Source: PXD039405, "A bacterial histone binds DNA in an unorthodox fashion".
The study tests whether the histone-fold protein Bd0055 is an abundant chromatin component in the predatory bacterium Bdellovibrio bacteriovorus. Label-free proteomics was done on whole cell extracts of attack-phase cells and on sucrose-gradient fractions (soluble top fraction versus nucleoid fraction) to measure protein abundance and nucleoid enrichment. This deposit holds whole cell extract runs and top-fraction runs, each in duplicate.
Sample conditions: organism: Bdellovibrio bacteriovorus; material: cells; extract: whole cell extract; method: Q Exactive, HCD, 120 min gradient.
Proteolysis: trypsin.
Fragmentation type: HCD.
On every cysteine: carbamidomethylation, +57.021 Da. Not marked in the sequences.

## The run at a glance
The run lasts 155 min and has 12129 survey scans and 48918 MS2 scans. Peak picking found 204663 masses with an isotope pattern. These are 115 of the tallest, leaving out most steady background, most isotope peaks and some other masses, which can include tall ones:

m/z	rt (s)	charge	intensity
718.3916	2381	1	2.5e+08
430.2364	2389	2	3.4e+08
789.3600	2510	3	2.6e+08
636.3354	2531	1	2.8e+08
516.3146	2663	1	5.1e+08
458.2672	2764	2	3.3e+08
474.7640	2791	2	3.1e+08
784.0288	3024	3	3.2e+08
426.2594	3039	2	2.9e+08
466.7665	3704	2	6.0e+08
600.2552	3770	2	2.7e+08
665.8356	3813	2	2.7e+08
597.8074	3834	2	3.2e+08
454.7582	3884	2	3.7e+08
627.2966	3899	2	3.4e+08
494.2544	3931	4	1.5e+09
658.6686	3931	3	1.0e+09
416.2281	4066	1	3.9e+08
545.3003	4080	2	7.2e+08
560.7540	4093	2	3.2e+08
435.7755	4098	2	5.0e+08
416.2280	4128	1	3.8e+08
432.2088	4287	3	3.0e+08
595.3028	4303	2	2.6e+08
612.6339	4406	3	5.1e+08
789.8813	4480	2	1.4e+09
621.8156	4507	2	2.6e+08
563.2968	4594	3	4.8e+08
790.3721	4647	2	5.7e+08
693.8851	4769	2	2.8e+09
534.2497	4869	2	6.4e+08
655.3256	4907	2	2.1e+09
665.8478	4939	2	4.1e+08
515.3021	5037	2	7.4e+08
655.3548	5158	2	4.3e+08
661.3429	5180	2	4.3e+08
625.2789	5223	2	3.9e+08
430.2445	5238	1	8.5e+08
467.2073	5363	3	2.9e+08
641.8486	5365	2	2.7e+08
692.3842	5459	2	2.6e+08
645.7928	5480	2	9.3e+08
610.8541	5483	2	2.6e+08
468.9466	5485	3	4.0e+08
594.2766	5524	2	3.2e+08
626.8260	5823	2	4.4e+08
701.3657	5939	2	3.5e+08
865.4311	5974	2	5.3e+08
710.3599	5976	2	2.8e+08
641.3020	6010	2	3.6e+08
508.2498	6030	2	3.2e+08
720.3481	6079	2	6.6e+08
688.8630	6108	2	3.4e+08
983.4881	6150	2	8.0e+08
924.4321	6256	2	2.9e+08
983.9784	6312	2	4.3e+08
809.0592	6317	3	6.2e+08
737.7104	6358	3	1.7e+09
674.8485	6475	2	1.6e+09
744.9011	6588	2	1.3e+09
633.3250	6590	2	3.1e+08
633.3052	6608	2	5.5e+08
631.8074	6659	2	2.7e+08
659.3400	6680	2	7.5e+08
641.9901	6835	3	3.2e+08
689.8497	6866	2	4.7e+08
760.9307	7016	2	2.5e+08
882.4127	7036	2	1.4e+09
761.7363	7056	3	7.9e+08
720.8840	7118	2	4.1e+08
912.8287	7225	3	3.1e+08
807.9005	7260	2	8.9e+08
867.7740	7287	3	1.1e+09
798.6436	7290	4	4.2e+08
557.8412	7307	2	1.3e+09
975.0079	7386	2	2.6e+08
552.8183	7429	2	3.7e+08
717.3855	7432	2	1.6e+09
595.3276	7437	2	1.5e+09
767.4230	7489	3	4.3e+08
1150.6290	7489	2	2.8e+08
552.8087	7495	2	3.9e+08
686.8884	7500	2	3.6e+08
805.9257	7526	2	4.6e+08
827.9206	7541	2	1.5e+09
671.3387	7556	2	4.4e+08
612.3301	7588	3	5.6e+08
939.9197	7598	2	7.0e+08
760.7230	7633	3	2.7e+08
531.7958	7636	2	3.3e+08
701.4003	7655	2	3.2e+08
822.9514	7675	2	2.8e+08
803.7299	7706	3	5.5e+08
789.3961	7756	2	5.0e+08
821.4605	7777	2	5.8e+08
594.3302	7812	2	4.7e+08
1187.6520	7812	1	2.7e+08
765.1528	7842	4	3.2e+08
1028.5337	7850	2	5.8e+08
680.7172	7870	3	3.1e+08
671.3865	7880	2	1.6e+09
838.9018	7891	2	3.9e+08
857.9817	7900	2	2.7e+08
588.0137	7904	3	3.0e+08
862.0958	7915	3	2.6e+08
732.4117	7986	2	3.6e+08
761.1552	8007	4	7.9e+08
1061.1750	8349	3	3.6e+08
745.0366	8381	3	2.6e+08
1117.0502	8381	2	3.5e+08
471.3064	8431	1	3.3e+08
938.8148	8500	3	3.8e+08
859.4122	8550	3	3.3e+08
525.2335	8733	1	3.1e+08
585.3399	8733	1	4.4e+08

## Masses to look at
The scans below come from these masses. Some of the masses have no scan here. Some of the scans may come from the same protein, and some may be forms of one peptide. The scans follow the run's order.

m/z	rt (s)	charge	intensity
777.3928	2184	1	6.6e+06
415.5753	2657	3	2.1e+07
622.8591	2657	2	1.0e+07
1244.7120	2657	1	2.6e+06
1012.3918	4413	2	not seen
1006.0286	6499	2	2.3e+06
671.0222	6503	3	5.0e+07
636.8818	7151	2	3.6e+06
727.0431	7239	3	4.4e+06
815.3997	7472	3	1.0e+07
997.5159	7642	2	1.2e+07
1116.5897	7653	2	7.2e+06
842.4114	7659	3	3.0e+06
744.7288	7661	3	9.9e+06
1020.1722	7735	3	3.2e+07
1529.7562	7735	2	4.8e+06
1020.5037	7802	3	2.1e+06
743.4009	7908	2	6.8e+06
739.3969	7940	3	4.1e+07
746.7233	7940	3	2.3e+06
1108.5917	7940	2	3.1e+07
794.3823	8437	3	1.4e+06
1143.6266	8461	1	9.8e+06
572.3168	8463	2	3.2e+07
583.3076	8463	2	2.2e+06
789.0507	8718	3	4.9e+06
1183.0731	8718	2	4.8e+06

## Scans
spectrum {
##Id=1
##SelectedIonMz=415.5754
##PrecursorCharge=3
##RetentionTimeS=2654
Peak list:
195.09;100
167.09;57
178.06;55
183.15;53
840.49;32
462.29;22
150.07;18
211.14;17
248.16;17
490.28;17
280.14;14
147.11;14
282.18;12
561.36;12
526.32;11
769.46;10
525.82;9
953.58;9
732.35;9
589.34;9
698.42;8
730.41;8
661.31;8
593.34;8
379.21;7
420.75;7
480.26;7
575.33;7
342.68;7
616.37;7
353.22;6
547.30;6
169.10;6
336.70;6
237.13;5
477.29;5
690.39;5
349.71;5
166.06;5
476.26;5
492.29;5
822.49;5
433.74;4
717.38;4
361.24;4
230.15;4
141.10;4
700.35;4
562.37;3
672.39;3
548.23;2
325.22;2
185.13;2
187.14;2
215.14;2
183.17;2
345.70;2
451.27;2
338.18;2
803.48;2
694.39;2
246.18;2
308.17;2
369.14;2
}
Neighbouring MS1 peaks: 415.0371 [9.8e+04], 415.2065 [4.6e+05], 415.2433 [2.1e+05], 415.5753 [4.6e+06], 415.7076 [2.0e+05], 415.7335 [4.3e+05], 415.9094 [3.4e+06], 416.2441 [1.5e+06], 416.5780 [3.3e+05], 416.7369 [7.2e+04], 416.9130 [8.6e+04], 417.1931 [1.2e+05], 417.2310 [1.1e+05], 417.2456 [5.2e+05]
Assignment: GHPIAAHVTLTK
Confidence: 99%
Peak annotations: {"147.11": "y1 +K", "248.16": "y2 +T", "361.24": "y3 +L", "462.29": "y4 +T", "561.36": "y5 +V", "698.42": "y6 +H", "349.71": "y6^2", "769.46": "y7 +A", "840.49": "y8 +A", "420.75": "y8^2", "953.58": "y9 +I", "477.29": "y9^2", "525.82": "y10^2 +P", "195.09": "b2 +GH", "476.26": "b5 +PIA", "547.30": "b6 +A", "342.68": "b7^2 +H", "230.15": "y2-H2O", "822.49": "y8-H2O", "433.74": "b9-H2O^2", "490.28": "b10-H2O^2", "167.09": "a2", "183.15": "int(PI-CO)", "185.13": "int(IA)", "187.14": "int(TL-CO)", "211.14": "int(PI)", "215.14": "int(TL)", "237.13": "int(HV)", "280.14": "int(AAH)", "282.18": "int(PIA)", "308.17": "int(AHV)", "338.18": "int(HVT)", "353.22": "int(PIAA)", "379.21": "int(AAHV)", "451.27": "int(HVTL)", "526.32": "y10^2 13C"}

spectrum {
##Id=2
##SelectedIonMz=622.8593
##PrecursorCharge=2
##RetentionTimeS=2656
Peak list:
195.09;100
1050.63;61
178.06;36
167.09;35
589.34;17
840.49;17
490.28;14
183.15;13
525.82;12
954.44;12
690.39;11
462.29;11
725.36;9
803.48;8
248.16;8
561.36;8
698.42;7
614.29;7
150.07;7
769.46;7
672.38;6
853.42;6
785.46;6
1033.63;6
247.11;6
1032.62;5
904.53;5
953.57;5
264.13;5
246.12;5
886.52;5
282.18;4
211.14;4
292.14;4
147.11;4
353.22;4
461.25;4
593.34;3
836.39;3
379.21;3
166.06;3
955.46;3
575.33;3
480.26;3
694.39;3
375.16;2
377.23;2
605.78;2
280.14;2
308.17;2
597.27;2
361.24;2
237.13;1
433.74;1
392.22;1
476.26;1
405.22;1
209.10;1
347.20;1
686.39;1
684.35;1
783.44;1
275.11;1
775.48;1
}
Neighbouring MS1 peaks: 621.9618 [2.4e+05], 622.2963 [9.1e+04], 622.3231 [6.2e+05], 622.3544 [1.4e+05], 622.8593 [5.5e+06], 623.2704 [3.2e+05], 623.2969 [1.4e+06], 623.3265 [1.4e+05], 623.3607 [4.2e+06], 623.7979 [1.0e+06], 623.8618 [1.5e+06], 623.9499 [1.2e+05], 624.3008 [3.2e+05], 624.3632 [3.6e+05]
Same neutral mass as scan 1, at another charge and at about the same time. Recurring here: that scan's y3, y4, y5, y6, y7, y8, y9 and y10^2.
Assignment: GHPIAAHVTLTK
Confidence: 99%
Peak annotations: {"147.11": "y1 +K", "248.16": "y2 +T", "361.24": "y3 +L", "462.29": "y4 +T", "561.36": "y5 +V", "698.42": "y6 +H", "769.46": "y7 +A", "840.49": "y8 +A", "953.57": "y9 +I", "1050.63": "y10 +P", "525.82": "y10^2", "195.09": "b2 +GH", "292.14": "b3 +P", "405.22": "b4 +I", "476.26": "b5 +A", "684.35": "b7 +AH", "783.44": "b8 +V", "392.22": "b8^2", "1032.62": "y10-H2O", "433.74": "b9-H2O^2", "490.28": "b10-H2O^2", "167.09": "a2", "377.23": "a4", "183.15": "int(PI-CO)", "209.10": "int(AH)", "211.14": "int(PI)", "237.13": "int(HV)", "280.14": "int(AAH)", "282.18": "int(PIA)", "308.17": "int(AHV)", "353.22": "int(PIAA)", "379.21": "int(AAHV)", "589.34": "int(PIAAHV)", "1033.63": "y10-H2O 13C"}

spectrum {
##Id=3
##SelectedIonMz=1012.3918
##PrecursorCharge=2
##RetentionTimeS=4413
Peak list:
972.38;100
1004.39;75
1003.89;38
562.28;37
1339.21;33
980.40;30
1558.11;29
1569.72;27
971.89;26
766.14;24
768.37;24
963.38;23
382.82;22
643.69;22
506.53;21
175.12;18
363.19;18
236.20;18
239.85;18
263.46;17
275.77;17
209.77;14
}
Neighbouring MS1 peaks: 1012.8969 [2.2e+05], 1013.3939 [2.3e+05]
Assignment: not identified

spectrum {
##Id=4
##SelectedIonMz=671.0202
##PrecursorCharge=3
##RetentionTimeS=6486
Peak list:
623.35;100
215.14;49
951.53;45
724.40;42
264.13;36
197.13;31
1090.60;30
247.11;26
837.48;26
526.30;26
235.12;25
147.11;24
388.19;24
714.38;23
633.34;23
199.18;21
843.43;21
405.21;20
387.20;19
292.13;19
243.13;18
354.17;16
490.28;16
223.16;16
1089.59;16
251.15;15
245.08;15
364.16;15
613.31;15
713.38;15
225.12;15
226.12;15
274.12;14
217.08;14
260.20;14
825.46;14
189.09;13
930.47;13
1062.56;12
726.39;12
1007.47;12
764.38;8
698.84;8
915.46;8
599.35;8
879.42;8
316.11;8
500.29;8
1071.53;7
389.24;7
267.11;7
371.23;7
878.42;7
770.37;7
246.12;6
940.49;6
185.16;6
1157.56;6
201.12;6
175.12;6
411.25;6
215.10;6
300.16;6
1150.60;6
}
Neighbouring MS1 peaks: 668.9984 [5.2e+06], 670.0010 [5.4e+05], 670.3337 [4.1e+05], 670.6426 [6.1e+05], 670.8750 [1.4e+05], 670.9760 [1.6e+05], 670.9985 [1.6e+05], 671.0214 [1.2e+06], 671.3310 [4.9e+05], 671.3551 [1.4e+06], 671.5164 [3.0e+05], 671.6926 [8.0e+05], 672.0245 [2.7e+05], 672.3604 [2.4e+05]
Assignment: QYLIVDEAQNLTPHEIK
Confidence: 99%
Peak annotations: {"147.11": "y1 +K", "260.20": "y2 +I", "389.24": "y3 +E", "526.30": "y4 +H", "623.35": "y5 +P", "724.40": "y6 +T", "837.48": "y7 +L", "951.53": "y8 +N", "292.13": "b2 +QY", "405.21": "b3 +L", "371.23": "y3-H2O", "1062.56": "y9-NH3", "274.12": "b2-H2O", "387.20": "b3-H2O", "388.19": "b3-NH3", "500.29": "b4-H2O", "599.35": "b5-H2O", "714.38": "b6-H2O", "843.43": "b7-H2O", "1157.56": "b10-NH3", "264.13": "a2", "197.13": "int(LT-H2O)", "215.10": "int(VD)", "215.14": "int(LT)", "225.12": "int(EI-H2O)", "235.12": "int(PH)", "243.13": "int(EI)", "245.08": "int(DE)", "267.11": "int(HE)", "316.11": "int(DEA)", "364.16": "int(PHE)"}
Further peaks fit a co-eluting peptide: SEYNTSASVMDVLSDHVR/3 at m/z 670.65, with y1 175.12, b2 217.08, y3 411.25, y5 613.31, y6 726.39, y7 825.46, y8 940.49, y9 1071.53

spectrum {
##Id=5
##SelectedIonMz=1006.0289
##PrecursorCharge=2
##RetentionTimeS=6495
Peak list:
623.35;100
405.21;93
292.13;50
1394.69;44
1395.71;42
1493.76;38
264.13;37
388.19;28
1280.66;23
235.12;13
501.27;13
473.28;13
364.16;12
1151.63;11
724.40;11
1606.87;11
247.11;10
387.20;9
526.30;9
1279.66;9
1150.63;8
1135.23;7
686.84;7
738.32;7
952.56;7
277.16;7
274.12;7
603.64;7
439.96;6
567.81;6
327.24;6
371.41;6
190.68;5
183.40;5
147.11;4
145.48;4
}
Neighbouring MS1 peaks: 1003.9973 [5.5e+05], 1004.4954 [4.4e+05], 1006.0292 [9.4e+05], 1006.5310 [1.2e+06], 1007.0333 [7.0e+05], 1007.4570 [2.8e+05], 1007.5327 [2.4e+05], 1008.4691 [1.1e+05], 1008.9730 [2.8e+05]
Same neutral mass as scan 4, in a different charge state and at about the same time. The peaks in common include scan 4's b2, b3, y1, y4, y5 and y6.
Assignment: QYLIVDEAQNLTPHEIK
Confidence: 99%
Peak annotations: {"147.11": "y1 +K", "526.30": "y4 +HEI", "623.35": "y5 +P", "724.40": "y6 +T", "1150.63": "y10", "1279.66": "y11 +E", "1394.69": "y12 +D", "1493.76": "y13 +V", "1606.87": "y14 +I", "292.13": "b2 +QY", "405.21": "b3 +L", "274.12": "b2-H2O", "387.20": "b3-H2O", "388.19": "b3-NH3", "501.27": "b4-NH3", "264.13": "a2", "235.12": "int(PH)", "277.16": "int(YL)", "364.16": "int(PHE)", "1151.63": "y10 13C"}

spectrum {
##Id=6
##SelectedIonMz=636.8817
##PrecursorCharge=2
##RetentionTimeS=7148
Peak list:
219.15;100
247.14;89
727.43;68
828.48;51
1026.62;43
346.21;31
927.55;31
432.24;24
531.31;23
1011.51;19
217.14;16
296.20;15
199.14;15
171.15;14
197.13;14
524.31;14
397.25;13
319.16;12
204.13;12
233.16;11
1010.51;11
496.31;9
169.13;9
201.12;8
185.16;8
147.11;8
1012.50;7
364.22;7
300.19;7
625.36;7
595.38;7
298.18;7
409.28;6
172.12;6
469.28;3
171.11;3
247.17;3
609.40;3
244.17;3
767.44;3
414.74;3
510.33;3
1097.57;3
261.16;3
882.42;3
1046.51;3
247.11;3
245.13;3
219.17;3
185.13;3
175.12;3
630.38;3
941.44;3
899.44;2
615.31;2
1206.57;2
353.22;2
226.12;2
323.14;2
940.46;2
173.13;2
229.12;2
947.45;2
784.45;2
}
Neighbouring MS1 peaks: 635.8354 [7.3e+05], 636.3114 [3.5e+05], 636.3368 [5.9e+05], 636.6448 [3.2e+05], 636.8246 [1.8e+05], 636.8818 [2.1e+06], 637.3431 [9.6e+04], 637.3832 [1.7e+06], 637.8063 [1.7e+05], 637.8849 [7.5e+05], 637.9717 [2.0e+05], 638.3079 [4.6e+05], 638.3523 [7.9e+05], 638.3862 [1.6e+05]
Assignment: no confident match

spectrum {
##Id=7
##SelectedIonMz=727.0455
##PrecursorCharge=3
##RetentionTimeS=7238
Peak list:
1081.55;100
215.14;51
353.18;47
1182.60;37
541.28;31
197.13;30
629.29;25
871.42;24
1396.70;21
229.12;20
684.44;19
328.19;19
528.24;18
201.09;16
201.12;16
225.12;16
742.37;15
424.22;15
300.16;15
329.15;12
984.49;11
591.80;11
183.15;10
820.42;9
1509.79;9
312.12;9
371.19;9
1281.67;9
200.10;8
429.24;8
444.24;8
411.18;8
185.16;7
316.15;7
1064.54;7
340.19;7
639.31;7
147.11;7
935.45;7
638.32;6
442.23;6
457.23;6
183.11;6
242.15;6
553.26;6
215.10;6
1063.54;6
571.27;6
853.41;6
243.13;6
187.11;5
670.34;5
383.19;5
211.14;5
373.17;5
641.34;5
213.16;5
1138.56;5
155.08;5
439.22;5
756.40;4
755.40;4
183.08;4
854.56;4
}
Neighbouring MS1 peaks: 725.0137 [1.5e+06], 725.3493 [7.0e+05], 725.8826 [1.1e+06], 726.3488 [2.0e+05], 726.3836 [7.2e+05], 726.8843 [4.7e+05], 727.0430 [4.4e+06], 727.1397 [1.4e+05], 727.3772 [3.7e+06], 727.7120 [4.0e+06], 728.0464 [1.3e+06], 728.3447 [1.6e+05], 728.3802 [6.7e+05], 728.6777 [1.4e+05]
Assignment: EIQAEVLDVTPLEITHEDK
Confidence: 99%
Peak annotations: {"147.11": "y1 +K", "528.24": "y4 +HED", "629.29": "y5 +T", "742.37": "y6 +I", "871.42": "y7 +E", "984.49": "y8 +L", "1081.55": "y9 +P", "541.28": "y9^2", "1182.60": "y10 +T", "591.80": "y10^2", "1281.67": "y11 +V", "641.34": "y11^2", "1396.70": "y12 +D", "1509.79": "y13 +L", "755.40": "y13^2", "243.13": "b2 +EI", "371.19": "b3 +Q", "442.23": "b4 +A", "571.27": "b5 +E", "670.34": "b6 +V", "373.17": "y3-H2O", "853.41": "y7-H2O", "1063.54": "y9-H2O", "1064.54": "y9-NH3", "225.12": "b2-H2O", "353.18": "b3-H2O", "424.22": "b4-H2O", "553.26": "b5-H2O", "215.14": "a2", "183.08": "int(AE-H2O)", "183.11": "int(VT-H2O)", "183.15": "int(PL-CO)", "185.16": "int(VL-CO)", "187.11": "int(DV-CO)", "200.10": "int(QA)", "201.09": "int(AE)", "201.12": "int(VT)", "211.14": "int(PL)", "213.16": "int(VL)", "215.10": "int(DV)", "229.12": "int(EV)", "242.15": "int(IQ)", "300.16": "int(AEV)", "316.15": "int(DVT)", "328.19": "int(VLD)", "329.15": "int(QAE)", "340.19": "int(PLE)", "429.24": "int(LDVT)", "457.23": "int(EVLD)"}

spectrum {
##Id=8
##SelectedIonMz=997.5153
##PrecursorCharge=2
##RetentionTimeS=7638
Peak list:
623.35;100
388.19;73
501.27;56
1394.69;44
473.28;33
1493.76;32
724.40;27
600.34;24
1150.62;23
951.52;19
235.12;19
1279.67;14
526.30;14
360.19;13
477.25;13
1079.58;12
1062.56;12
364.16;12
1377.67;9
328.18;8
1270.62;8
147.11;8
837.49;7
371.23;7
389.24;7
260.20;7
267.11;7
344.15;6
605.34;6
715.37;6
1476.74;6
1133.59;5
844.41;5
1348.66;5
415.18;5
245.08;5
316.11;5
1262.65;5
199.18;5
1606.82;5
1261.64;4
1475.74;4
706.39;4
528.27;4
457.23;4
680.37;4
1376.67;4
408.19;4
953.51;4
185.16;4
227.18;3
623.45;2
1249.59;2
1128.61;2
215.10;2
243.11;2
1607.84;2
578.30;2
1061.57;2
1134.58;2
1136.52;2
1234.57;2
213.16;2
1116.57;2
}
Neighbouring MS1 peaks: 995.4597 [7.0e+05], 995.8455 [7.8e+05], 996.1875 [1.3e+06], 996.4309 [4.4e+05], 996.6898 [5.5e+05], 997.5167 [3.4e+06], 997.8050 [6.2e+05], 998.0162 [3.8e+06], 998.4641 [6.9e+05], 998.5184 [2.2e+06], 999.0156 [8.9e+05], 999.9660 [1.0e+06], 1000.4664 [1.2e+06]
Relative to scan 4, the neutral mass is about 17.02 Da lighter. Recurring here: scan 4's y1, y2, y3, y4, y5, y6, y7 and y8. Shifted by that mass: scan 4's b3 to 388.19.
Assignment: [Gln->pyro-Glu]-QYLIVDEAQNLTPHEIK
Confidence: 99%
Peak annotations: {"147.11": "y1 +K", "260.20": "y2 +I", "389.24": "y3 +E", "526.30": "y4 +H", "623.35": "y5 +P", "724.40": "y6 +T", "837.49": "y7 +L", "951.52": "y8 +N", "1079.58": "y9 +Q", "1150.62": "y10 +A", "1279.67": "y11 +E", "1394.69": "y12 +D", "1493.76": "y13 +V", "388.19": "b3 +[Gln->pyro-Glu]-QYL", "501.27": "b4 +I", "600.34": "b5 +V", "715.37": "b6 +D", "844.41": "b7 +E", "371.23": "y3-H2O", "605.34": "y5-H2O", "706.39": "y6-H2O", "1061.57": "y9-H2O", "1062.56": "y9-NH3", "1133.59": "y10-NH3", "1261.64": "y11-H2O", "1376.67": "y12-H2O", "1377.67": "y12-NH3", "1475.74": "y13-H2O", "1476.74": "y13-NH3", "360.19": "a3", "473.28": "a4", "185.16": "int(IV-CO)", "199.18": "int(LI-CO)", "213.16": "int(IV)", "215.10": "int(VD)", "227.18": "int(LI)", "235.12": "int(PH)", "243.11": "int(QN)", "245.08": "int(DE)", "267.11": "int(HE)", "316.11": "int(DEA)", "328.18": "int(IVD)", "344.15": "int(VDE)", "364.16": "int(PHE)", "415.18": "int(VDEA)", "477.25": "int(PHEI)", "1262.65": "y11-H2O 13C"}

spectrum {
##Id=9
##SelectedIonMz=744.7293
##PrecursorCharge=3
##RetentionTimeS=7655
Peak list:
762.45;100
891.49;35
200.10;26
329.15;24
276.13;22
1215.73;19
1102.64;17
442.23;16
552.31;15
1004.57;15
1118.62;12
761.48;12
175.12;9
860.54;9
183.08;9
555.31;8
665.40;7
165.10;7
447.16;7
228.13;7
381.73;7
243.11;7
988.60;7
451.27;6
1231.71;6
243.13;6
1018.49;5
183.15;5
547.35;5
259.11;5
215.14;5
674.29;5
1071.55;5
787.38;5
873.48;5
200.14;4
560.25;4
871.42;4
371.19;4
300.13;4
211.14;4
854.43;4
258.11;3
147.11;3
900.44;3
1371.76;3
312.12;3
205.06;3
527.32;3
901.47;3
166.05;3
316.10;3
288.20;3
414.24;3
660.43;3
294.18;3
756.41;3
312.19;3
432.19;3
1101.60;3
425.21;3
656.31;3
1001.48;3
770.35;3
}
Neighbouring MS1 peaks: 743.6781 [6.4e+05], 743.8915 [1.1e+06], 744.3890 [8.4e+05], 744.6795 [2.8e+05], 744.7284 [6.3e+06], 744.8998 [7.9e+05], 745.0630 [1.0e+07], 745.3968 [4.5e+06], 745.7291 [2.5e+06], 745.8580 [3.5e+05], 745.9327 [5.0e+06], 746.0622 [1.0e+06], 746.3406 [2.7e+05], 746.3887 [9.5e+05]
Assignment: AQELINQGM[Oxidation]LNIEPLTYIR
Confidence: 99%
Peak annotations: {"175.12": "y1 +R", "288.20": "y2 +I", "451.27": "y3 +Y", "552.31": "y4 +T", "665.40": "y5 +L", "762.45": "y6 +P", "381.73": "y6^2", "891.49": "y7 +E", "1004.57": "y8 +I", "1118.62": "y9 +N", "1231.71": "y10 +L", "200.10": "b2 +AQ", "329.15": "b3 +E", "442.23": "b4 +L", "555.31": "b5 +I", "854.43": "b8 +NQG", "1001.48": "b9 +M[Oxidation]", "873.48": "y7-H2O", "1101.60": "y9-NH3", "1371.76": "y12-CH4SO", "183.08": "b2-NH3", "312.12": "b3-NH3", "425.21": "b4-NH3", "414.24": "a4", "527.32": "a5", "183.15": "int(PL-CO)", "200.14": "int(IN-CO)", "205.06": "int(GM[Oxidation])", "211.14": "int(PL)", "215.14": "int(LT)", "228.13": "int(IN)", "243.11": "int(NQ)", "243.13": "int(EL)", "258.11": "int(QE)", "294.18": "int(PLT-H2O)", "300.13": "int(NQG)", "312.19": "int(PLT)", "371.19": "int(QEL)", "432.19": "int(GM[Oxidation]LN)", "447.16": "int(NQGM[Oxidation])"}

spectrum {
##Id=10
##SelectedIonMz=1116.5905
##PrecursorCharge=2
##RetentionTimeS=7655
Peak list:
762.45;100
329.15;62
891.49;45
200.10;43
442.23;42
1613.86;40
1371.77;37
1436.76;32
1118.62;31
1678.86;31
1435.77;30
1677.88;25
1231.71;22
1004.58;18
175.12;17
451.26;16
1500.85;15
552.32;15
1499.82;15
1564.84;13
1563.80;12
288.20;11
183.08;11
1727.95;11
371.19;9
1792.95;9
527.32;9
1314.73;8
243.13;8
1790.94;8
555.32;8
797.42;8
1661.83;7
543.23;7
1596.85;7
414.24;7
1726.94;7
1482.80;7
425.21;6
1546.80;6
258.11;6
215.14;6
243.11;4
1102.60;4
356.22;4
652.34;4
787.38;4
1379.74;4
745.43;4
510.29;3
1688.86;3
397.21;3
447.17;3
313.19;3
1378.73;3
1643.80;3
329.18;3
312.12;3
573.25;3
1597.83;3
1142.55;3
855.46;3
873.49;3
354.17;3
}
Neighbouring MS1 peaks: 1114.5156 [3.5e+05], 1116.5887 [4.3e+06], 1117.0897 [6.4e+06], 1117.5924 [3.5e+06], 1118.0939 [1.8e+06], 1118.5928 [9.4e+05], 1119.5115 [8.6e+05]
Same neutral mass as scan 9, in a different charge state and at about the same time. Shared peaks include scan 9's y2, y3, y4, y6, y7, y8, y9 and y10.
Assignment: AQELINQGM[Oxidation]LNIEPLTYIR
Confidence: 99%
Peak annotations: {"175.12": "y1 +R", "288.20": "y2 +I", "451.26": "y3 +Y", "552.32": "y4 +T", "762.45": "y6 +PL", "891.49": "y7 +E", "1004.58": "y8 +I", "1118.62": "y9 +N", "1231.71": "y10 +L", "1378.73": "y11 +M[Oxidation]", "1435.77": "y12 +G", "1563.80": "y13 +Q", "1677.88": "y14 +N", "1790.94": "y15 +I", "200.10": "b2 +AQ", "329.15": "b3 +E", "442.23": "b4 +L", "555.32": "b5 +I", "797.42": "b7 +NQ", "745.43": "y6-NH3", "873.49": "y7-H2O", "1371.77": "y12-CH4SO", "1499.82": "y13-CH4SO", "1546.80": "y13-NH3", "1613.86": "y14-CH4SO", "1726.94": "y15-CH4SO", "183.08": "b2-NH3", "312.12": "b3-NH3", "425.21": "b4-NH3", "652.34": "b6-NH3", "414.24": "a4", "527.32": "a5", "215.14": "int(LT)", "243.11": "int(NQ)", "243.13": "int(EL)", "258.11": "int(QE)", "356.22": "int(ELI)", "371.19": "int(QEL)", "447.17": "int(NQGM[Oxidation])", "1379.74": "y11 13C", "1436.76": "y12 13C", "1727.95": "y15-CH4SO 13C"}

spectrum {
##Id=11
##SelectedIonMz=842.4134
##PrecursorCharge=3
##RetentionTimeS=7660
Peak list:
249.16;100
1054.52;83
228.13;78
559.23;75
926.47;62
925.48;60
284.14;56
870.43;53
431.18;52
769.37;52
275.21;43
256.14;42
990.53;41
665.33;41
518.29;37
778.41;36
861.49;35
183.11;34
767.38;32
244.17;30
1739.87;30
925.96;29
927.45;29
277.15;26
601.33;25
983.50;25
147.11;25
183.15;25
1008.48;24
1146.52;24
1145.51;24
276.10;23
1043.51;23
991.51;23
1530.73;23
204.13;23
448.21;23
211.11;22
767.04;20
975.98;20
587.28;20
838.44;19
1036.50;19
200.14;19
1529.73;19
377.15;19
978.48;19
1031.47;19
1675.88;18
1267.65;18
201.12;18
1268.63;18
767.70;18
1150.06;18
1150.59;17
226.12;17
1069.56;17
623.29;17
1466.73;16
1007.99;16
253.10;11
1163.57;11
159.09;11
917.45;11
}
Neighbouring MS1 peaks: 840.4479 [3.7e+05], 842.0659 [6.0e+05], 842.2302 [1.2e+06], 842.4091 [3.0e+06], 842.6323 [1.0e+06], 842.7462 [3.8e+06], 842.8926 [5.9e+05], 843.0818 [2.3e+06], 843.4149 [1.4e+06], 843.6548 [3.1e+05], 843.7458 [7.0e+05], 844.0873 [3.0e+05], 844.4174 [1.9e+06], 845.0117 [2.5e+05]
Assignment: LNPWM[Oxidation]QPIFDNVEFLM[Oxidation]GADKK
Confidence: 99%
Peak annotations: {"147.11": "y1 +K", "275.21": "y2 +K", "518.29": "y5 +GAD", "665.33": "y6 +M[Oxidation]", "778.41": "y7 +L", "925.48": "y8 +F", "1054.52": "y9 +E", "1267.65": "y11 +NV", "1529.73": "y13 +FD", "1739.87": "y15 +PI", "870.43": "y15^2", "1007.99": "y17^2 +M[Oxidation]Q", "228.13": "b2 +LN", "601.33": "y6-CH4SO", "861.49": "y8-CH4SO", "990.53": "y9-CH4SO", "1036.50": "y9-H2O", "1675.88": "y15-CH4SO", "838.44": "y15-CH4SO^2", "925.96": "y16-NH3^2", "975.98": "y17-CH4SO^2", "211.11": "b2-NH3", "978.48": "b8-H2O", "200.14": "a2", "276.10": "int(M[Oxidation]GA)", "377.15": "int(FDN)", "431.18": "int(PWM[Oxidation])", "559.23": "int(PWM[Oxidation]Q)", "587.28": "int(PIFDN)", "769.37": "int(PWM[Oxidation]QPI)", "159.09": "W immonium", "926.47": "y16-NH3^2 13C", "1530.73": "y13 13C"}

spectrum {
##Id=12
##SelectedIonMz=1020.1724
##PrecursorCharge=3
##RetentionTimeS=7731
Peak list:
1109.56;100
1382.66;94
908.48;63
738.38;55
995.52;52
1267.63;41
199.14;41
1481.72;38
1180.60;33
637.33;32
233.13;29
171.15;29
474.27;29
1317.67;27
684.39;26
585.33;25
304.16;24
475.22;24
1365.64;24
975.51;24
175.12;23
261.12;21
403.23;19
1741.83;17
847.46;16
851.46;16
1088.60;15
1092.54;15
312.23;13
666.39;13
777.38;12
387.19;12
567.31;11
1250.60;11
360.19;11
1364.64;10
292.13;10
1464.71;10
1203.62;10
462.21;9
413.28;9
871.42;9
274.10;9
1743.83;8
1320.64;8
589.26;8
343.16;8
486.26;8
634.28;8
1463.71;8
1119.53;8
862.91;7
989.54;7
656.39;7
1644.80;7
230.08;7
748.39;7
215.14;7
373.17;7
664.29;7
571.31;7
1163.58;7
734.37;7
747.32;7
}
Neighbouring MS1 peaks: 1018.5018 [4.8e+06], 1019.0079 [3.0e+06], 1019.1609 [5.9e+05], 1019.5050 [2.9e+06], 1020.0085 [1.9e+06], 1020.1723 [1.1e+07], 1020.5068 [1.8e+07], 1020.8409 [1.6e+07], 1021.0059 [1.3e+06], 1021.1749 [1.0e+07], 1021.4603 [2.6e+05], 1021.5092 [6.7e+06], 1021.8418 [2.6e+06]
Assignment: VVLTGDVYQIDNPYVDSANSGLTYAVER
Confidence: 99%
Peak annotations: {"175.12": "y1 +R", "304.16": "y2 +E", "403.23": "y3 +V", "474.27": "y4 +A", "637.33": "y5 +Y", "738.38": "y6 +T", "851.46": "y7 +L", "908.48": "y8 +G", "995.52": "y9 +S", "1109.56": "y10 +N", "1180.60": "y11 +A", "1267.63": "y12 +S", "1382.66": "y13 +D", "1481.72": "y14 +V", "1644.80": "y15 +Y", "1741.83": "y16 +P", "871.42": "y16^2", "199.14": "b2 +VV", "312.23": "b3 +L", "413.28": "b4 +T", "585.33": "b6 +GD", "684.39": "b7 +V", "847.46": "b8 +Y", "975.51": "b9 +Q", "1088.60": "b10 +I", "1203.62": "b11 +D", "1317.67": "b12 +N", "1092.54": "y10-NH3", "1163.58": "y11-NH3", "1250.60": "y12-NH3", "1364.64": "y13-H2O", "1365.64": "y13-NH3", "1463.71": "y14-H2O", "862.91": "y16-NH3^2", "567.31": "b6-H2O", "666.39": "b7-H2O", "171.15": "a2", "656.39": "a7", "215.14": "int(LT)", "230.08": "int(DN)", "233.13": "int(PY-CO)", "261.12": "int(PY)", "274.10": "int(TGD)", "292.13": "int(YQ)", "343.16": "int(IDN)", "360.19": "int(PYV)", "373.17": "int(TGDV)", "387.19": "int(LTGD)", "475.22": "int(PYVD)", "1464.71": "y14-H2O 13C"}

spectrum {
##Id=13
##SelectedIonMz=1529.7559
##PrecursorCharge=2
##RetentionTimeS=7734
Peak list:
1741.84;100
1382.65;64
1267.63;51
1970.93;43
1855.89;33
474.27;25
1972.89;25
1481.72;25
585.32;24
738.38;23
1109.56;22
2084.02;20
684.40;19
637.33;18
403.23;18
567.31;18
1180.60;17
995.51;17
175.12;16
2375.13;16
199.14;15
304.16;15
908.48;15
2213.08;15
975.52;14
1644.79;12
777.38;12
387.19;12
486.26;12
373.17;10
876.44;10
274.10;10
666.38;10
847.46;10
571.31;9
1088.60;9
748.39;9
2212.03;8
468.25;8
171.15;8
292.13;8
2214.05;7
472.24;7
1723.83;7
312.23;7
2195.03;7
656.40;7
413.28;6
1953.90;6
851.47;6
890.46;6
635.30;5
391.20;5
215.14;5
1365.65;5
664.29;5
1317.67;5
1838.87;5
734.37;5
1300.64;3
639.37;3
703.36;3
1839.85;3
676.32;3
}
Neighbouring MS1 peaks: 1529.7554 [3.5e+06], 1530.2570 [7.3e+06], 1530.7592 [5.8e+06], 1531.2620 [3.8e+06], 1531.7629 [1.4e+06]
The same neutral mass as scan 12, in a different charge state and at about the same time. Shared peaks include that scan's y9, y10, y11, y12, y13, y14, y15 and y16.
Assignment: VVLTGDVYQIDNPYVDSANSGLTYAVER
Confidence: 99%
Peak annotations: {"175.12": "y1 +R", "304.16": "y2 +E", "403.23": "y3 +V", "474.27": "y4 +A", "637.33": "y5 +Y", "738.38": "y6 +T", "851.47": "y7 +L", "908.48": "y8 +G", "995.51": "y9 +S", "1109.56": "y10 +N", "1180.60": "y11 +A", "1267.63": "y12 +S", "1382.65": "y13 +D", "1481.72": "y14 +V", "1644.79": "y15 +Y", "1741.84": "y16 +P", "1855.89": "y17 +N", "2375.13": "y21", "199.14": "b2 +VV", "312.23": "b3 +L", "413.28": "b4 +T", "585.32": "b6 +GD", "684.40": "b7 +V", "847.46": "b8 +Y", "975.52": "b9 +Q", "1088.60": "b10 +I", "1317.67": "b12 +DN", "1723.83": "y16-H2O", "1838.87": "y17-NH3", "1953.90": "y18-NH3", "2195.03": "y20-NH3", "567.31": "b6-H2O", "666.38": "b7-H2O", "1300.64": "b12-NH3", "171.15": "a2", "656.40": "a7", "215.14": "int(LT)", "274.10": "int(TGD)", "292.13": "int(YQ)", "373.17": "int(TGDV)", "387.19": "int(LTGD)", "391.20": "int(VYQ)"}

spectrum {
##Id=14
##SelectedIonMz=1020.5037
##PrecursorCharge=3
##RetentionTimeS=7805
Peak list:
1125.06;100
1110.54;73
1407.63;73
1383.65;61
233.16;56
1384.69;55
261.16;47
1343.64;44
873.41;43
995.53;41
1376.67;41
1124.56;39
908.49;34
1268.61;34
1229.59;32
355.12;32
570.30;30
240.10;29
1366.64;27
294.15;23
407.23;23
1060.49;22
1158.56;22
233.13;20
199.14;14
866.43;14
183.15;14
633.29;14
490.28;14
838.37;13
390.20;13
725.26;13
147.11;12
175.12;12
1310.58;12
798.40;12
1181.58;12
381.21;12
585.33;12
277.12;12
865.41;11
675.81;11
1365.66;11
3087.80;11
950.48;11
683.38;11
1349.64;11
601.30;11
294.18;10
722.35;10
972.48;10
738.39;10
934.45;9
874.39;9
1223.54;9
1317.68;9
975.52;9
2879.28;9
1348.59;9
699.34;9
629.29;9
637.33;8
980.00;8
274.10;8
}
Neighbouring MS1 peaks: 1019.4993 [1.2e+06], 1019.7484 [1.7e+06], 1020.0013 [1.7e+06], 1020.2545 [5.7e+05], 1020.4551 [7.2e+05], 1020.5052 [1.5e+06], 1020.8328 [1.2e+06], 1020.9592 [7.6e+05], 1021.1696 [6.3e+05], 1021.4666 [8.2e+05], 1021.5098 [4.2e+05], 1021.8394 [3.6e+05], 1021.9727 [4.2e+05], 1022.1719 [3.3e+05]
Relative to scan 13, this peptide measures about 0.99 Da heavier. Shared peaks include scan 13's b6, b9, b12, y1, y5, y6, y8 and y9. Moved by the same mass: scan 13's y10 to 1110.54, y11 to 1181.58, y12 to 1268.61, y13 to 1383.65.
Assignment: VVLTGDVYQIDNPYVDSAN[Deamidated]SGLTYAVER
Confidence: 90%
Peak annotations: {"175.12": "y1 +R", "637.33": "y5", "738.39": "y6 +T", "908.49": "y8 +GL", "995.53": "y9 +S", "1110.54": "y10 +N[Deamidated]", "1181.58": "y11 +A", "1268.61": "y12 +S", "1383.65": "y13 +D", "199.14": "b2 +VV", "585.33": "b6", "975.52": "b9 +VYQ", "1317.68": "b12 +IDN", "1229.59": "y22-NH3^2", "274.10": "int(TGD)", "633.29": "int(PYVDSA)"}

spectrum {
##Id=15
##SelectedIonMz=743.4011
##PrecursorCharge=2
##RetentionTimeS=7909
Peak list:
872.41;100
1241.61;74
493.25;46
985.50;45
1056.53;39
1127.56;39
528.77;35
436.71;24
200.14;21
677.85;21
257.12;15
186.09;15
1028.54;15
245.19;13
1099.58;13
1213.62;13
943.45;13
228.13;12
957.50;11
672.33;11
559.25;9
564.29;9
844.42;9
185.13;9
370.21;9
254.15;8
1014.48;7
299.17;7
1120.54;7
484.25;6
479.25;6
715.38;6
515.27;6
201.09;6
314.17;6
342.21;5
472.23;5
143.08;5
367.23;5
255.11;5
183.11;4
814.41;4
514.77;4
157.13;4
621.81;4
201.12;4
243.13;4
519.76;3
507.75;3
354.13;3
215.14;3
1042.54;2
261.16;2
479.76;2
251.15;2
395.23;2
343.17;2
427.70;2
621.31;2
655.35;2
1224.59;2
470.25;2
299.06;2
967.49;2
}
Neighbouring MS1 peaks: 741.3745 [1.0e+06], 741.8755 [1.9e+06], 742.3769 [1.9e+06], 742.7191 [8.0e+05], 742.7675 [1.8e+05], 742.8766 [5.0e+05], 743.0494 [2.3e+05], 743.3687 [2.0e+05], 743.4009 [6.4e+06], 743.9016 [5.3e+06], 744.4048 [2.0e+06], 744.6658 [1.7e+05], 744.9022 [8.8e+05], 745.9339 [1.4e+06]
Assignment: GERSELAELAANIL
Confidence: 99%
Peak annotations: {"245.19": "y2 +IL", "343.17": "b3 +GER", "559.25": "b5 +SE", "672.33": "b6 +L", "872.41": "b8 +AE", "436.71": "b8^2", "985.50": "b9 +L", "493.25": "b9^2", "1056.53": "b10 +A", "528.77": "b10^2", "1127.56": "b11 +A", "564.29": "b11^2", "1241.61": "b12 +N", "621.31": "b12^2", "677.85": "b13^2 +I", "427.70": "b8-H2O^2", "967.49": "b9-H2O", "519.76": "b10-H2O^2", "1224.59": "b12-NH3", "844.42": "a8", "957.50": "a9", "1028.54": "a10", "1099.58": "a11", "1213.62": "a12", "143.08": "int(AA)", "157.13": "int(LA-CO)", "185.13": "int(LA)", "186.09": "int(AN)", "200.14": "int(NI-CO)", "201.09": "int(AE)", "215.14": "int(EL-CO)", "228.13": "int(NI)", "243.13": "int(EL)", "257.12": "int(AAN)", "299.17": "int(ANI)", "314.17": "int(ELA)", "370.21": "int(LAAN)"}

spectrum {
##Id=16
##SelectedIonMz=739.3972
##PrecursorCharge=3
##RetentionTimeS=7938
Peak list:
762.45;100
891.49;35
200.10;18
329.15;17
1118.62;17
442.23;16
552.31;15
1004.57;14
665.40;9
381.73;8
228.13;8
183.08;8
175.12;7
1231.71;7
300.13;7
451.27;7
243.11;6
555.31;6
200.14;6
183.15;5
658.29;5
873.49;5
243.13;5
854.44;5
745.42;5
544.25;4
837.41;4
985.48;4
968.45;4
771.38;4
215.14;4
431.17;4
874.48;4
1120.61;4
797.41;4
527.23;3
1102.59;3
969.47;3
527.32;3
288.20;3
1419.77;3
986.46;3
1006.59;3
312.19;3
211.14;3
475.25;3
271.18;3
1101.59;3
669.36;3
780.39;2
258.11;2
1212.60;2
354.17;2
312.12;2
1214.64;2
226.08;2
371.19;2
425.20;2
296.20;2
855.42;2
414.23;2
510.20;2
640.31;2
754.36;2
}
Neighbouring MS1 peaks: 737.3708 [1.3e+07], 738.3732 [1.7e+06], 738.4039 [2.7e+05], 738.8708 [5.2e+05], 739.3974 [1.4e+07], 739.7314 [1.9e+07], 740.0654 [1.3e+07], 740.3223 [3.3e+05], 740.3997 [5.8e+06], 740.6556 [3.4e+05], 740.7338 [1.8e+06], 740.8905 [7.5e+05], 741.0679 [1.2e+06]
Against scan 9, the neutral mass is about 16.00 Da lighter. Recurring here: scan 9's y4, y5, y6, y6^2, y7, y8, y9 and y10. Moved by the same mass: scan 9's b9 to 985.48.
Assignment: AQELINQGMLNIEPLTYIR
Confidence: 99%
Peak annotations: {"175.12": "y1 +R", "288.20": "y2 +I", "451.27": "y3 +Y", "552.31": "y4 +T", "665.40": "y5 +L", "762.45": "y6 +P", "381.73": "y6^2", "891.49": "y7 +E", "1004.57": "y8 +I", "1118.62": "y9 +N", "1231.71": "y10 +L", "1419.77": "y12 +GM", "200.10": "b2 +AQ", "329.15": "b3 +E", "442.23": "b4 +L", "555.31": "b5 +I", "669.36": "b6 +N", "797.41": "b7 +Q", "854.44": "b8 +G", "985.48": "b9 +M", "1212.60": "b11 +LN", "271.18": "y2-NH3", "745.42": "y6-NH3", "873.49": "y7-H2O", "1101.59": "y9-NH3", "183.08": "b2-NH3", "312.12": "b3-NH3", "425.20": "b4-NH3", "780.39": "b7-NH3", "837.41": "b8-NH3", "968.45": "b9-NH3", "414.23": "a4", "527.32": "a5", "183.15": "int(PL-CO)", "200.14": "int(IN-CO)", "211.14": "int(PL)", "215.14": "int(LT)", "228.13": "int(IN)", "243.11": "int(NQ)", "243.13": "int(EL)", "258.11": "int(QE)", "300.13": "int(NQG)", "312.19": "int(PLT)", "371.19": "int(QEL)", "431.17": "int(NQGM)", "475.25": "int(PLTY)", "1102.59": "y9-NH3 13C"}

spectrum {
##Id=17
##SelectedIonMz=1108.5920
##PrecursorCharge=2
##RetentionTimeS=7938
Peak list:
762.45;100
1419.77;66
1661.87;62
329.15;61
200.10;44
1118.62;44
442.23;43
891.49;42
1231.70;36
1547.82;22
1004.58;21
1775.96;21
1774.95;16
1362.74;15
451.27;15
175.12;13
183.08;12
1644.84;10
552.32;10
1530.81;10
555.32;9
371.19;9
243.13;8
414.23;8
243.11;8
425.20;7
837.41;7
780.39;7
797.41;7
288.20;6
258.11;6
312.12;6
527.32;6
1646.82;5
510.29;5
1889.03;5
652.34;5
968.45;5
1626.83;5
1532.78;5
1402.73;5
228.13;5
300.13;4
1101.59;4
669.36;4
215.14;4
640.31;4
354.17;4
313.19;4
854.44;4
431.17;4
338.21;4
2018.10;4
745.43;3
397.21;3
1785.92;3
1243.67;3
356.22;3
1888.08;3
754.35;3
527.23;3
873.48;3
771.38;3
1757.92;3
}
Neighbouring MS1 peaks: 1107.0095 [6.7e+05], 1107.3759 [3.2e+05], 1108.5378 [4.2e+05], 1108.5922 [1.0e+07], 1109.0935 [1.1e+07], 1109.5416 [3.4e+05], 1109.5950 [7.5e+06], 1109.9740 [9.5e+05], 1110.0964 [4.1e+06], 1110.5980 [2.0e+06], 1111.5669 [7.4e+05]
The same neutral mass as scan 16, at another charge and at about the same time. Recurring here: scan 16's y3, y4, y6, y7, y8, y9, y10 and y12.
Assignment: AQELINQGMLNIEPLTYIR
Confidence: 99%
Peak annotations: {"175.12": "y1 +R", "288.20": "y2 +I", "451.27": "y3 +Y", "552.32": "y4 +T", "762.45": "y6 +PL", "891.49": "y7 +E", "1004.58": "y8 +I", "1118.62": "y9 +N", "1231.70": "y10 +L", "1362.74": "y11 +M", "1419.77": "y12 +G", "1547.82": "y13 +Q", "1661.87": "y14 +N", "1774.95": "y15 +I", "200.10": "b2 +AQ", "329.15": "b3 +E", "442.23": "b4 +L", "555.32": "b5 +I", "669.36": "b6 +N", "797.41": "b7 +Q", "854.44": "b8 +G", "873.48": "y7-H2O", "1101.59": "y9-NH3", "1530.81": "y13-NH3", "1644.84": "y14-NH3", "1757.92": "y15-NH3", "183.08": "b2-NH3", "312.12": "b3-NH3", "425.20": "b4-NH3", "652.34": "b6-NH3", "780.39": "b7-NH3", "837.41": "b8-NH3", "968.45": "b9-NH3", "414.23": "a4", "527.32": "a5", "215.14": "int(LT)", "228.13": "int(IN)", "243.11": "int(NQ)", "243.13": "int(EL)", "258.11": "int(QE)", "300.13": "int(NQG)", "338.21": "int(ELI-H2O)", "356.22": "int(ELI)", "371.19": "int(QEL)", "431.17": "int(NQGM)", "1775.96": "y15 13C"}

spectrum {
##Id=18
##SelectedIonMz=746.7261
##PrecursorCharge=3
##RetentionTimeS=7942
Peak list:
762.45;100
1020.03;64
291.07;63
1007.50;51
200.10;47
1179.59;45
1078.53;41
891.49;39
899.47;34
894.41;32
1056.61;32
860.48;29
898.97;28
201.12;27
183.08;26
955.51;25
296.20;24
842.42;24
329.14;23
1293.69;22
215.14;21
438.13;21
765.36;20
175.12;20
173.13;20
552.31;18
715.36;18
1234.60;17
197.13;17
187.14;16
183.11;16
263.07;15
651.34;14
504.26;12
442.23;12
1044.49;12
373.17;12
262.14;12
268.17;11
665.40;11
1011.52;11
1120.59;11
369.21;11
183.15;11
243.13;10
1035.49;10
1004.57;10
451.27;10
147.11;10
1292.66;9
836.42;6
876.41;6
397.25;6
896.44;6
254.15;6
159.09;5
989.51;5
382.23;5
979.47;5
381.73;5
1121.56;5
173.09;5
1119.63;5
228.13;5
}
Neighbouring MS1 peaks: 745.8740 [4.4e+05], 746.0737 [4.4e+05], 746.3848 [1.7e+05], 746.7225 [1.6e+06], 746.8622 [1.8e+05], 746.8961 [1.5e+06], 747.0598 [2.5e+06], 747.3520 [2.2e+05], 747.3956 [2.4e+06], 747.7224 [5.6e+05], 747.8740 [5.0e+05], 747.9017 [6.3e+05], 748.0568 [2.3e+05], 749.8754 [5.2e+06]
Assignment: no peptide assigned

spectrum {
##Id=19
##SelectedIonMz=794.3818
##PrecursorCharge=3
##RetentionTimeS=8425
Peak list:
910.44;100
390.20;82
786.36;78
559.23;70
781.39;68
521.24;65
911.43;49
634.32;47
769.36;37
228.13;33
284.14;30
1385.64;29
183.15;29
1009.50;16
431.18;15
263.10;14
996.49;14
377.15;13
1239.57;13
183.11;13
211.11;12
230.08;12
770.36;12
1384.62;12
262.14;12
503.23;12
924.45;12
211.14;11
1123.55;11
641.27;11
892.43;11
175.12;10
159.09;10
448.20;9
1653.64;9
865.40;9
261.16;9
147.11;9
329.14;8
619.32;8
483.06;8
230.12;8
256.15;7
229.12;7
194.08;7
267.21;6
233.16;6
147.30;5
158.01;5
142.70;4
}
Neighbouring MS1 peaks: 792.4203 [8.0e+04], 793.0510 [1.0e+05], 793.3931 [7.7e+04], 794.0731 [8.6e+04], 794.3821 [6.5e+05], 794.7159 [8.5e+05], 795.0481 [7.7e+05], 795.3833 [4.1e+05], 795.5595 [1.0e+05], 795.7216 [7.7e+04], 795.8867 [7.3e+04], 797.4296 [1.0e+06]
Against scan 11, this peptide measures about 144.09 Da lighter. The peaks in common include scan 11's b2 and y1. Moved by the same mass: scan 11's y6 to 521.24 (y5 here), y7 to 634.32 (y6 here), y8 to 781.39 (y7 here), y9 to 910.44 (y8 here), y11 to 1123.55 (y10 here).
Assignment: LNPWM[Oxidation]QPIFDNVEFLMGADK
Confidence: 99%
Peak annotations: {"147.11": "y1 +K", "262.14": "y2 +D", "390.20": "y4 +GA", "521.24": "y5 +M", "634.32": "y6 +L", "781.39": "y7 +F", "910.44": "y8 +E", "1009.50": "y9 +V", "1123.55": "y10 +N", "1385.64": "y12 +FD", "228.13": "b2 +LN", "786.36": "b6", "996.49": "b8 +PI", "503.23": "y5-H2O", "892.43": "y8-H2O", "211.11": "b2-NH3", "641.27": "b5-NH3", "865.40": "b7-H2O", "183.15": "int(PI-CO)", "211.14": "int(PI)", "229.12": "int(VE)", "230.08": "int(DN)", "233.16": "int(IF-CO)", "256.15": "int(PW-CO)", "261.16": "int(IF)", "263.10": "int(FD)", "284.14": "int(PW)", "329.14": "int(DNV)", "377.15": "int(FDN)", "431.18": "int(PWM[Oxidation])", "559.23": "int(PWM[Oxidation]Q)", "159.09": "W immonium"}

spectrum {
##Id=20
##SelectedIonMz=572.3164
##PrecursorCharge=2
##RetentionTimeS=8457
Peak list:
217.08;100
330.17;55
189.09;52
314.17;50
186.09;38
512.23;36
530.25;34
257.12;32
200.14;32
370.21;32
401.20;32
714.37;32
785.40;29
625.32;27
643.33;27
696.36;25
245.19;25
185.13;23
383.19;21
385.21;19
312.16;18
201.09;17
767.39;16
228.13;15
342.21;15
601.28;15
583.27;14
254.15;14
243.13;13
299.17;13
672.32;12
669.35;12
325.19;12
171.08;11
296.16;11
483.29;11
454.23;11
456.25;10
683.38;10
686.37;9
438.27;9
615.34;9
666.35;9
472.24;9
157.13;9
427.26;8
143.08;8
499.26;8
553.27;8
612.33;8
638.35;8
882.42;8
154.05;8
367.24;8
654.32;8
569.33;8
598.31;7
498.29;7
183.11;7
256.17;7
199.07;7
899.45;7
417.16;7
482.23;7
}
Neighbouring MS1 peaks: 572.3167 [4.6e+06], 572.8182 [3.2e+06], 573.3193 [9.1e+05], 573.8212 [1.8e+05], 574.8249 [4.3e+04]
Relative to scan 15, this peptide measures about 342.17 Da lighter. The peaks in common include scan 15's y2. Shifted by that mass: that scan's b5 to 217.08 (b2 here), b6 to 330.17 (b3 here), b8 to 530.25 (b5 here), b9 to 643.33 (b6 here), b10 to 714.37 (b7 here).
Assignment: SELAELAANIL
Confidence: 99%
Peak annotations: {"245.19": "y2 +IL", "217.08": "b2 +SE", "330.17": "b3 +L", "401.20": "b4 +A", "530.25": "b5 +E", "643.33": "b6 +L", "714.37": "b7 +A", "785.40": "b8 +A", "899.45": "b9 +N", "199.07": "b2-H2O", "312.16": "b3-H2O", "383.19": "b4-H2O", "512.23": "b5-H2O", "625.32": "b6-H2O", "696.36": "b7-H2O", "767.39": "b8-H2O", "882.42": "b9-NH3", "189.09": "a2", "615.34": "a6", "686.37": "a7", "143.08": "int(AA)", "157.13": "int(LA-CO)", "185.13": "int(LA)", "186.09": "int(AN)", "200.14": "int(NI-CO)", "201.09": "int(AE)", "228.13": "int(NI)", "243.13": "int(EL)", "256.17": "int(LAA)", "257.12": "int(AAN)", "296.16": "int(ELA-H2O)", "299.17": "int(ANI)", "314.17": "int(ELA)", "370.21": "int(LAAN)", "385.21": "int(AELA)", "427.26": "int(LAEL)"}

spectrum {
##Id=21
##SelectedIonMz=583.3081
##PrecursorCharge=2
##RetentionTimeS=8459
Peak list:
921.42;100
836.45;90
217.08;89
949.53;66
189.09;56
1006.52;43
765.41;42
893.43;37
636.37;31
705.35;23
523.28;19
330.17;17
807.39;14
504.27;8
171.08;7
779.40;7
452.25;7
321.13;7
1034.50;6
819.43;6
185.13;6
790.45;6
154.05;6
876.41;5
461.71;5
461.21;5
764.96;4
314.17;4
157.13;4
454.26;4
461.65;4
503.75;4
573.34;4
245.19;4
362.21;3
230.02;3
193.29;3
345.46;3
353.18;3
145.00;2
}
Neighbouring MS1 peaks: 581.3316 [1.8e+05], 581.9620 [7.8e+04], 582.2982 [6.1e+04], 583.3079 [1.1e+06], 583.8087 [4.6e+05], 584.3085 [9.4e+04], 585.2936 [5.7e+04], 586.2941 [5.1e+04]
Assignment: not identified

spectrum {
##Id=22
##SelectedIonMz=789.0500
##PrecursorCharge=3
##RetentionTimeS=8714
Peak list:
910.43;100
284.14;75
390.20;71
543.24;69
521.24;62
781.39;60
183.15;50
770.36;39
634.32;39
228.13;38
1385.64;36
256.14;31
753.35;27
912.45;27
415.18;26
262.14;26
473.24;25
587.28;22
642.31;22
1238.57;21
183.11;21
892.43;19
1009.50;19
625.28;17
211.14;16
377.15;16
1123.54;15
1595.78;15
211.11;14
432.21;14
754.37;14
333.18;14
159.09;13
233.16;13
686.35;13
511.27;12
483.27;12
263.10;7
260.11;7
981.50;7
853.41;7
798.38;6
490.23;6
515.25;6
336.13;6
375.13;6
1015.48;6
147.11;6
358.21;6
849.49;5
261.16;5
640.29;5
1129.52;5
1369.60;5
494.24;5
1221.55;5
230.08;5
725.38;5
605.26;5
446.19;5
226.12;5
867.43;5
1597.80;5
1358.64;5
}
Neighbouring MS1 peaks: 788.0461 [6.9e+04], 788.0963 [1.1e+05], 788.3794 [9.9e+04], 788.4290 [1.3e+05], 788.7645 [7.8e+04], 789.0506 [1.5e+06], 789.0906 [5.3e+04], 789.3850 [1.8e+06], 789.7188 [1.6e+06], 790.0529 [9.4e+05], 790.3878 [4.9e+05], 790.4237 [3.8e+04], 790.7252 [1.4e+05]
Compared with scan 19, the neutral mass is about 16.00 Da lighter. Shared peaks include scan 19's y4, y5, y6, y7, y8, y9, y10 and y12. Shifted by that mass: scan 19's b6 to 770.36.
Assignment: LNPWMQPIFDNVEFLMGADK
Confidence: 99%
Peak annotations: {"147.11": "y1 +K", "262.14": "y2 +D", "333.18": "y3 +A", "390.20": "y4 +G", "521.24": "y5 +M", "634.32": "y6 +L", "781.39": "y7 +F", "910.43": "y8 +E", "1009.50": "y9 +V", "1123.54": "y10 +N", "1238.57": "y11 +D", "1385.64": "y12 +F", "1595.78": "y14 +PI", "228.13": "b2 +LN", "511.27": "b4 +PW", "642.31": "b5 +M", "770.36": "b6 +Q", "892.43": "y8-H2O", "1221.55": "y11-NH3", "853.41": "y15-H2O^2", "211.11": "b2-NH3", "494.24": "b4-NH3", "625.28": "b5-NH3", "483.27": "a4", "183.15": "int(PI-CO)", "211.14": "int(PI)", "226.12": "int(QP)", "230.08": "int(DN)", "233.16": "int(IF-CO)", "256.14": "int(PW-CO)", "260.11": "int(MQ)", "261.16": "int(IF)", "263.10": "int(FD)", "284.14": "int(PW)", "358.21": "int(PIF)", "375.13": "int(MGAD)", "377.15": "int(FDN)", "415.18": "int(PWM)", "446.19": "int(WMQ)", "473.24": "int(PIFD)", "490.23": "int(IFDN)", "543.24": "int(PWMQ)", "587.28": "int(PIFDN)", "640.29": "int(PWMQP)", "686.35": "int(PIFDNV)", "159.09": "W immonium"}

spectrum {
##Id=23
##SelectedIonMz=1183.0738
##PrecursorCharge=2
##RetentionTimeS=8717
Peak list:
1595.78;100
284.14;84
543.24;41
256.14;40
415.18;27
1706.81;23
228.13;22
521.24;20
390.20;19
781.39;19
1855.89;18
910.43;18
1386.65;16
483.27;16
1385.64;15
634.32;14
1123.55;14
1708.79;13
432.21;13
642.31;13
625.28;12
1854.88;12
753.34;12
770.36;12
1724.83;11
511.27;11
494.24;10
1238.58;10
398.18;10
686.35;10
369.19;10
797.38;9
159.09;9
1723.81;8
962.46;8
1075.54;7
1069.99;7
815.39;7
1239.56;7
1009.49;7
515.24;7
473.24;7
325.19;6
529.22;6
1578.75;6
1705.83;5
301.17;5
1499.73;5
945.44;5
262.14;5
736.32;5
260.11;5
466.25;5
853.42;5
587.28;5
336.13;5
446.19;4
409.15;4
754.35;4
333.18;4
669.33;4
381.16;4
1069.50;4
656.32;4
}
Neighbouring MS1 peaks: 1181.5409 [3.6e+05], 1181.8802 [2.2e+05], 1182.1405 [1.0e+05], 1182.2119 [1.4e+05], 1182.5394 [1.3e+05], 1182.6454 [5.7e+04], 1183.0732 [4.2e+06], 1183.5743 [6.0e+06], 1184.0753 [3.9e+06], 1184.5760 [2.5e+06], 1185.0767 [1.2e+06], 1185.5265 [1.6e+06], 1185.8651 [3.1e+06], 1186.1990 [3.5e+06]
The same neutral mass as scan 22, at another charge and at about the same time. The peaks in common include scan 22's y6, y7, y8, y9, y10, y11, y12 and y14.
Assignment: LNPWMQPIFDNVEFLMGADK
Confidence: 99%
Peak annotations: {"262.14": "y2 +DK", "333.18": "y3 +A", "390.20": "y4 +G", "521.24": "y5 +M", "634.32": "y6 +L", "781.39": "y7 +F", "910.43": "y8 +E", "1009.49": "y9 +V", "1123.55": "y10 +N", "1238.58": "y11 +D", "1385.64": "y12 +F", "1595.78": "y14 +PI", "1854.88": "y16 +MQ", "1069.50": "y18^2 +PW", "228.13": "b2 +LN", "325.19": "b3 +P", "511.27": "b4 +W", "642.31": "b5 +M", "770.36": "b6 +Q", "1578.75": "y14-NH3", "1705.83": "y15-H2O", "1706.81": "y15-NH3", "853.42": "y15-H2O^2", "494.24": "b4-NH3", "625.28": "b5-NH3", "753.34": "b6-NH3", "483.27": "a4", "256.14": "int(PW-CO)", "260.11": "int(MQ)", "284.14": "int(PW)", "398.18": "int(NPW)", "415.18": "int(PWM)", "446.19": "int(WMQ)", "473.24": "int(PIFD)", "529.22": "int(NPWM)", "543.24": "int(PWMQ)", "587.28": "int(PIFDN)", "686.35": "int(PIFDNV)", "159.09": "W immonium", "1069.99": "y18^2 13C", "1386.65": "y12 13C", "1855.89": "y16 13C"}

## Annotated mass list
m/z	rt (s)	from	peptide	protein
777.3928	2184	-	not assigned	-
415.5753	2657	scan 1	GHPIAAHVTLTK	phoH
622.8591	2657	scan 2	GHPIAAHVTLTK	phoH
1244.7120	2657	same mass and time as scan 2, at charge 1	GHPIAAHVTLTK	phoH
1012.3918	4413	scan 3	not assigned	-
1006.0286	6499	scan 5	QYLIVDEAQNLTPHEIK	phoH
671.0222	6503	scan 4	QYLIVDEAQNLTPHEIK	phoH
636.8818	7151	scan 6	not assigned	-
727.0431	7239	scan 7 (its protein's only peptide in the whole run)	EIQAEVLDVTPLEITHEDK	FxsA protein (Q6MHL8) (rests on one peptide)
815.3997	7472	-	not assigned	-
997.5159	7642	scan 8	[Gln->pyro-Glu]-QYLIVDEAQNLTPHEIK	phoH
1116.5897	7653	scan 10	AQELINQGM[Oxidation]LNIEPLTYIR	phoH
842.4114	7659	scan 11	LNPWM[Oxidation]QPIFDNVEFLM[Oxidation]GADKK	phoH
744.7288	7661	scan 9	AQELINQGM[Oxidation]LNIEPLTYIR	phoH
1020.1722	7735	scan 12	VVLTGDVYQIDNPYVDSANSGLTYAVER	phoH
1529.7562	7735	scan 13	VVLTGDVYQIDNPYVDSANSGLTYAVER	phoH
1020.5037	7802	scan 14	VVLTGDVYQIDNPYVDSAN[Deamidated]SGLTYAVER	phoH
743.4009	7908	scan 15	GERSELAELAANIL	phoH
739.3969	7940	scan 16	AQELINQGMLNIEPLTYIR	phoH
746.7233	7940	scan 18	not assigned	-
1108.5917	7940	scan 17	AQELINQGMLNIEPLTYIR	phoH
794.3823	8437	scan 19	LNPWM[Oxidation]QPIFDNVEFLMGADK	phoH
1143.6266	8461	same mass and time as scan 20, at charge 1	SELAELAANIL	phoH
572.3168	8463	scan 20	SELAELAANIL	phoH
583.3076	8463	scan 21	not assigned	-
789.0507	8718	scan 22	LNPWMQPIFDNVEFLMGADK	phoH
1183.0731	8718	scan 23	LNPWMQPIFDNVEFLMGADK	phoH

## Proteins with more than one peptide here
- Scans 1, 2, 4, 5, 8, 9, 10, 11, 12, 13, 14, 15, 16, 17, 19, 20, 22 and 23: 8 peptides of PhoH-like ATPase (phoH, Q6MPT0). These scans cover residues 314-334, 339-357, 364-380, 392-419 and 422-447 of its 447 residues.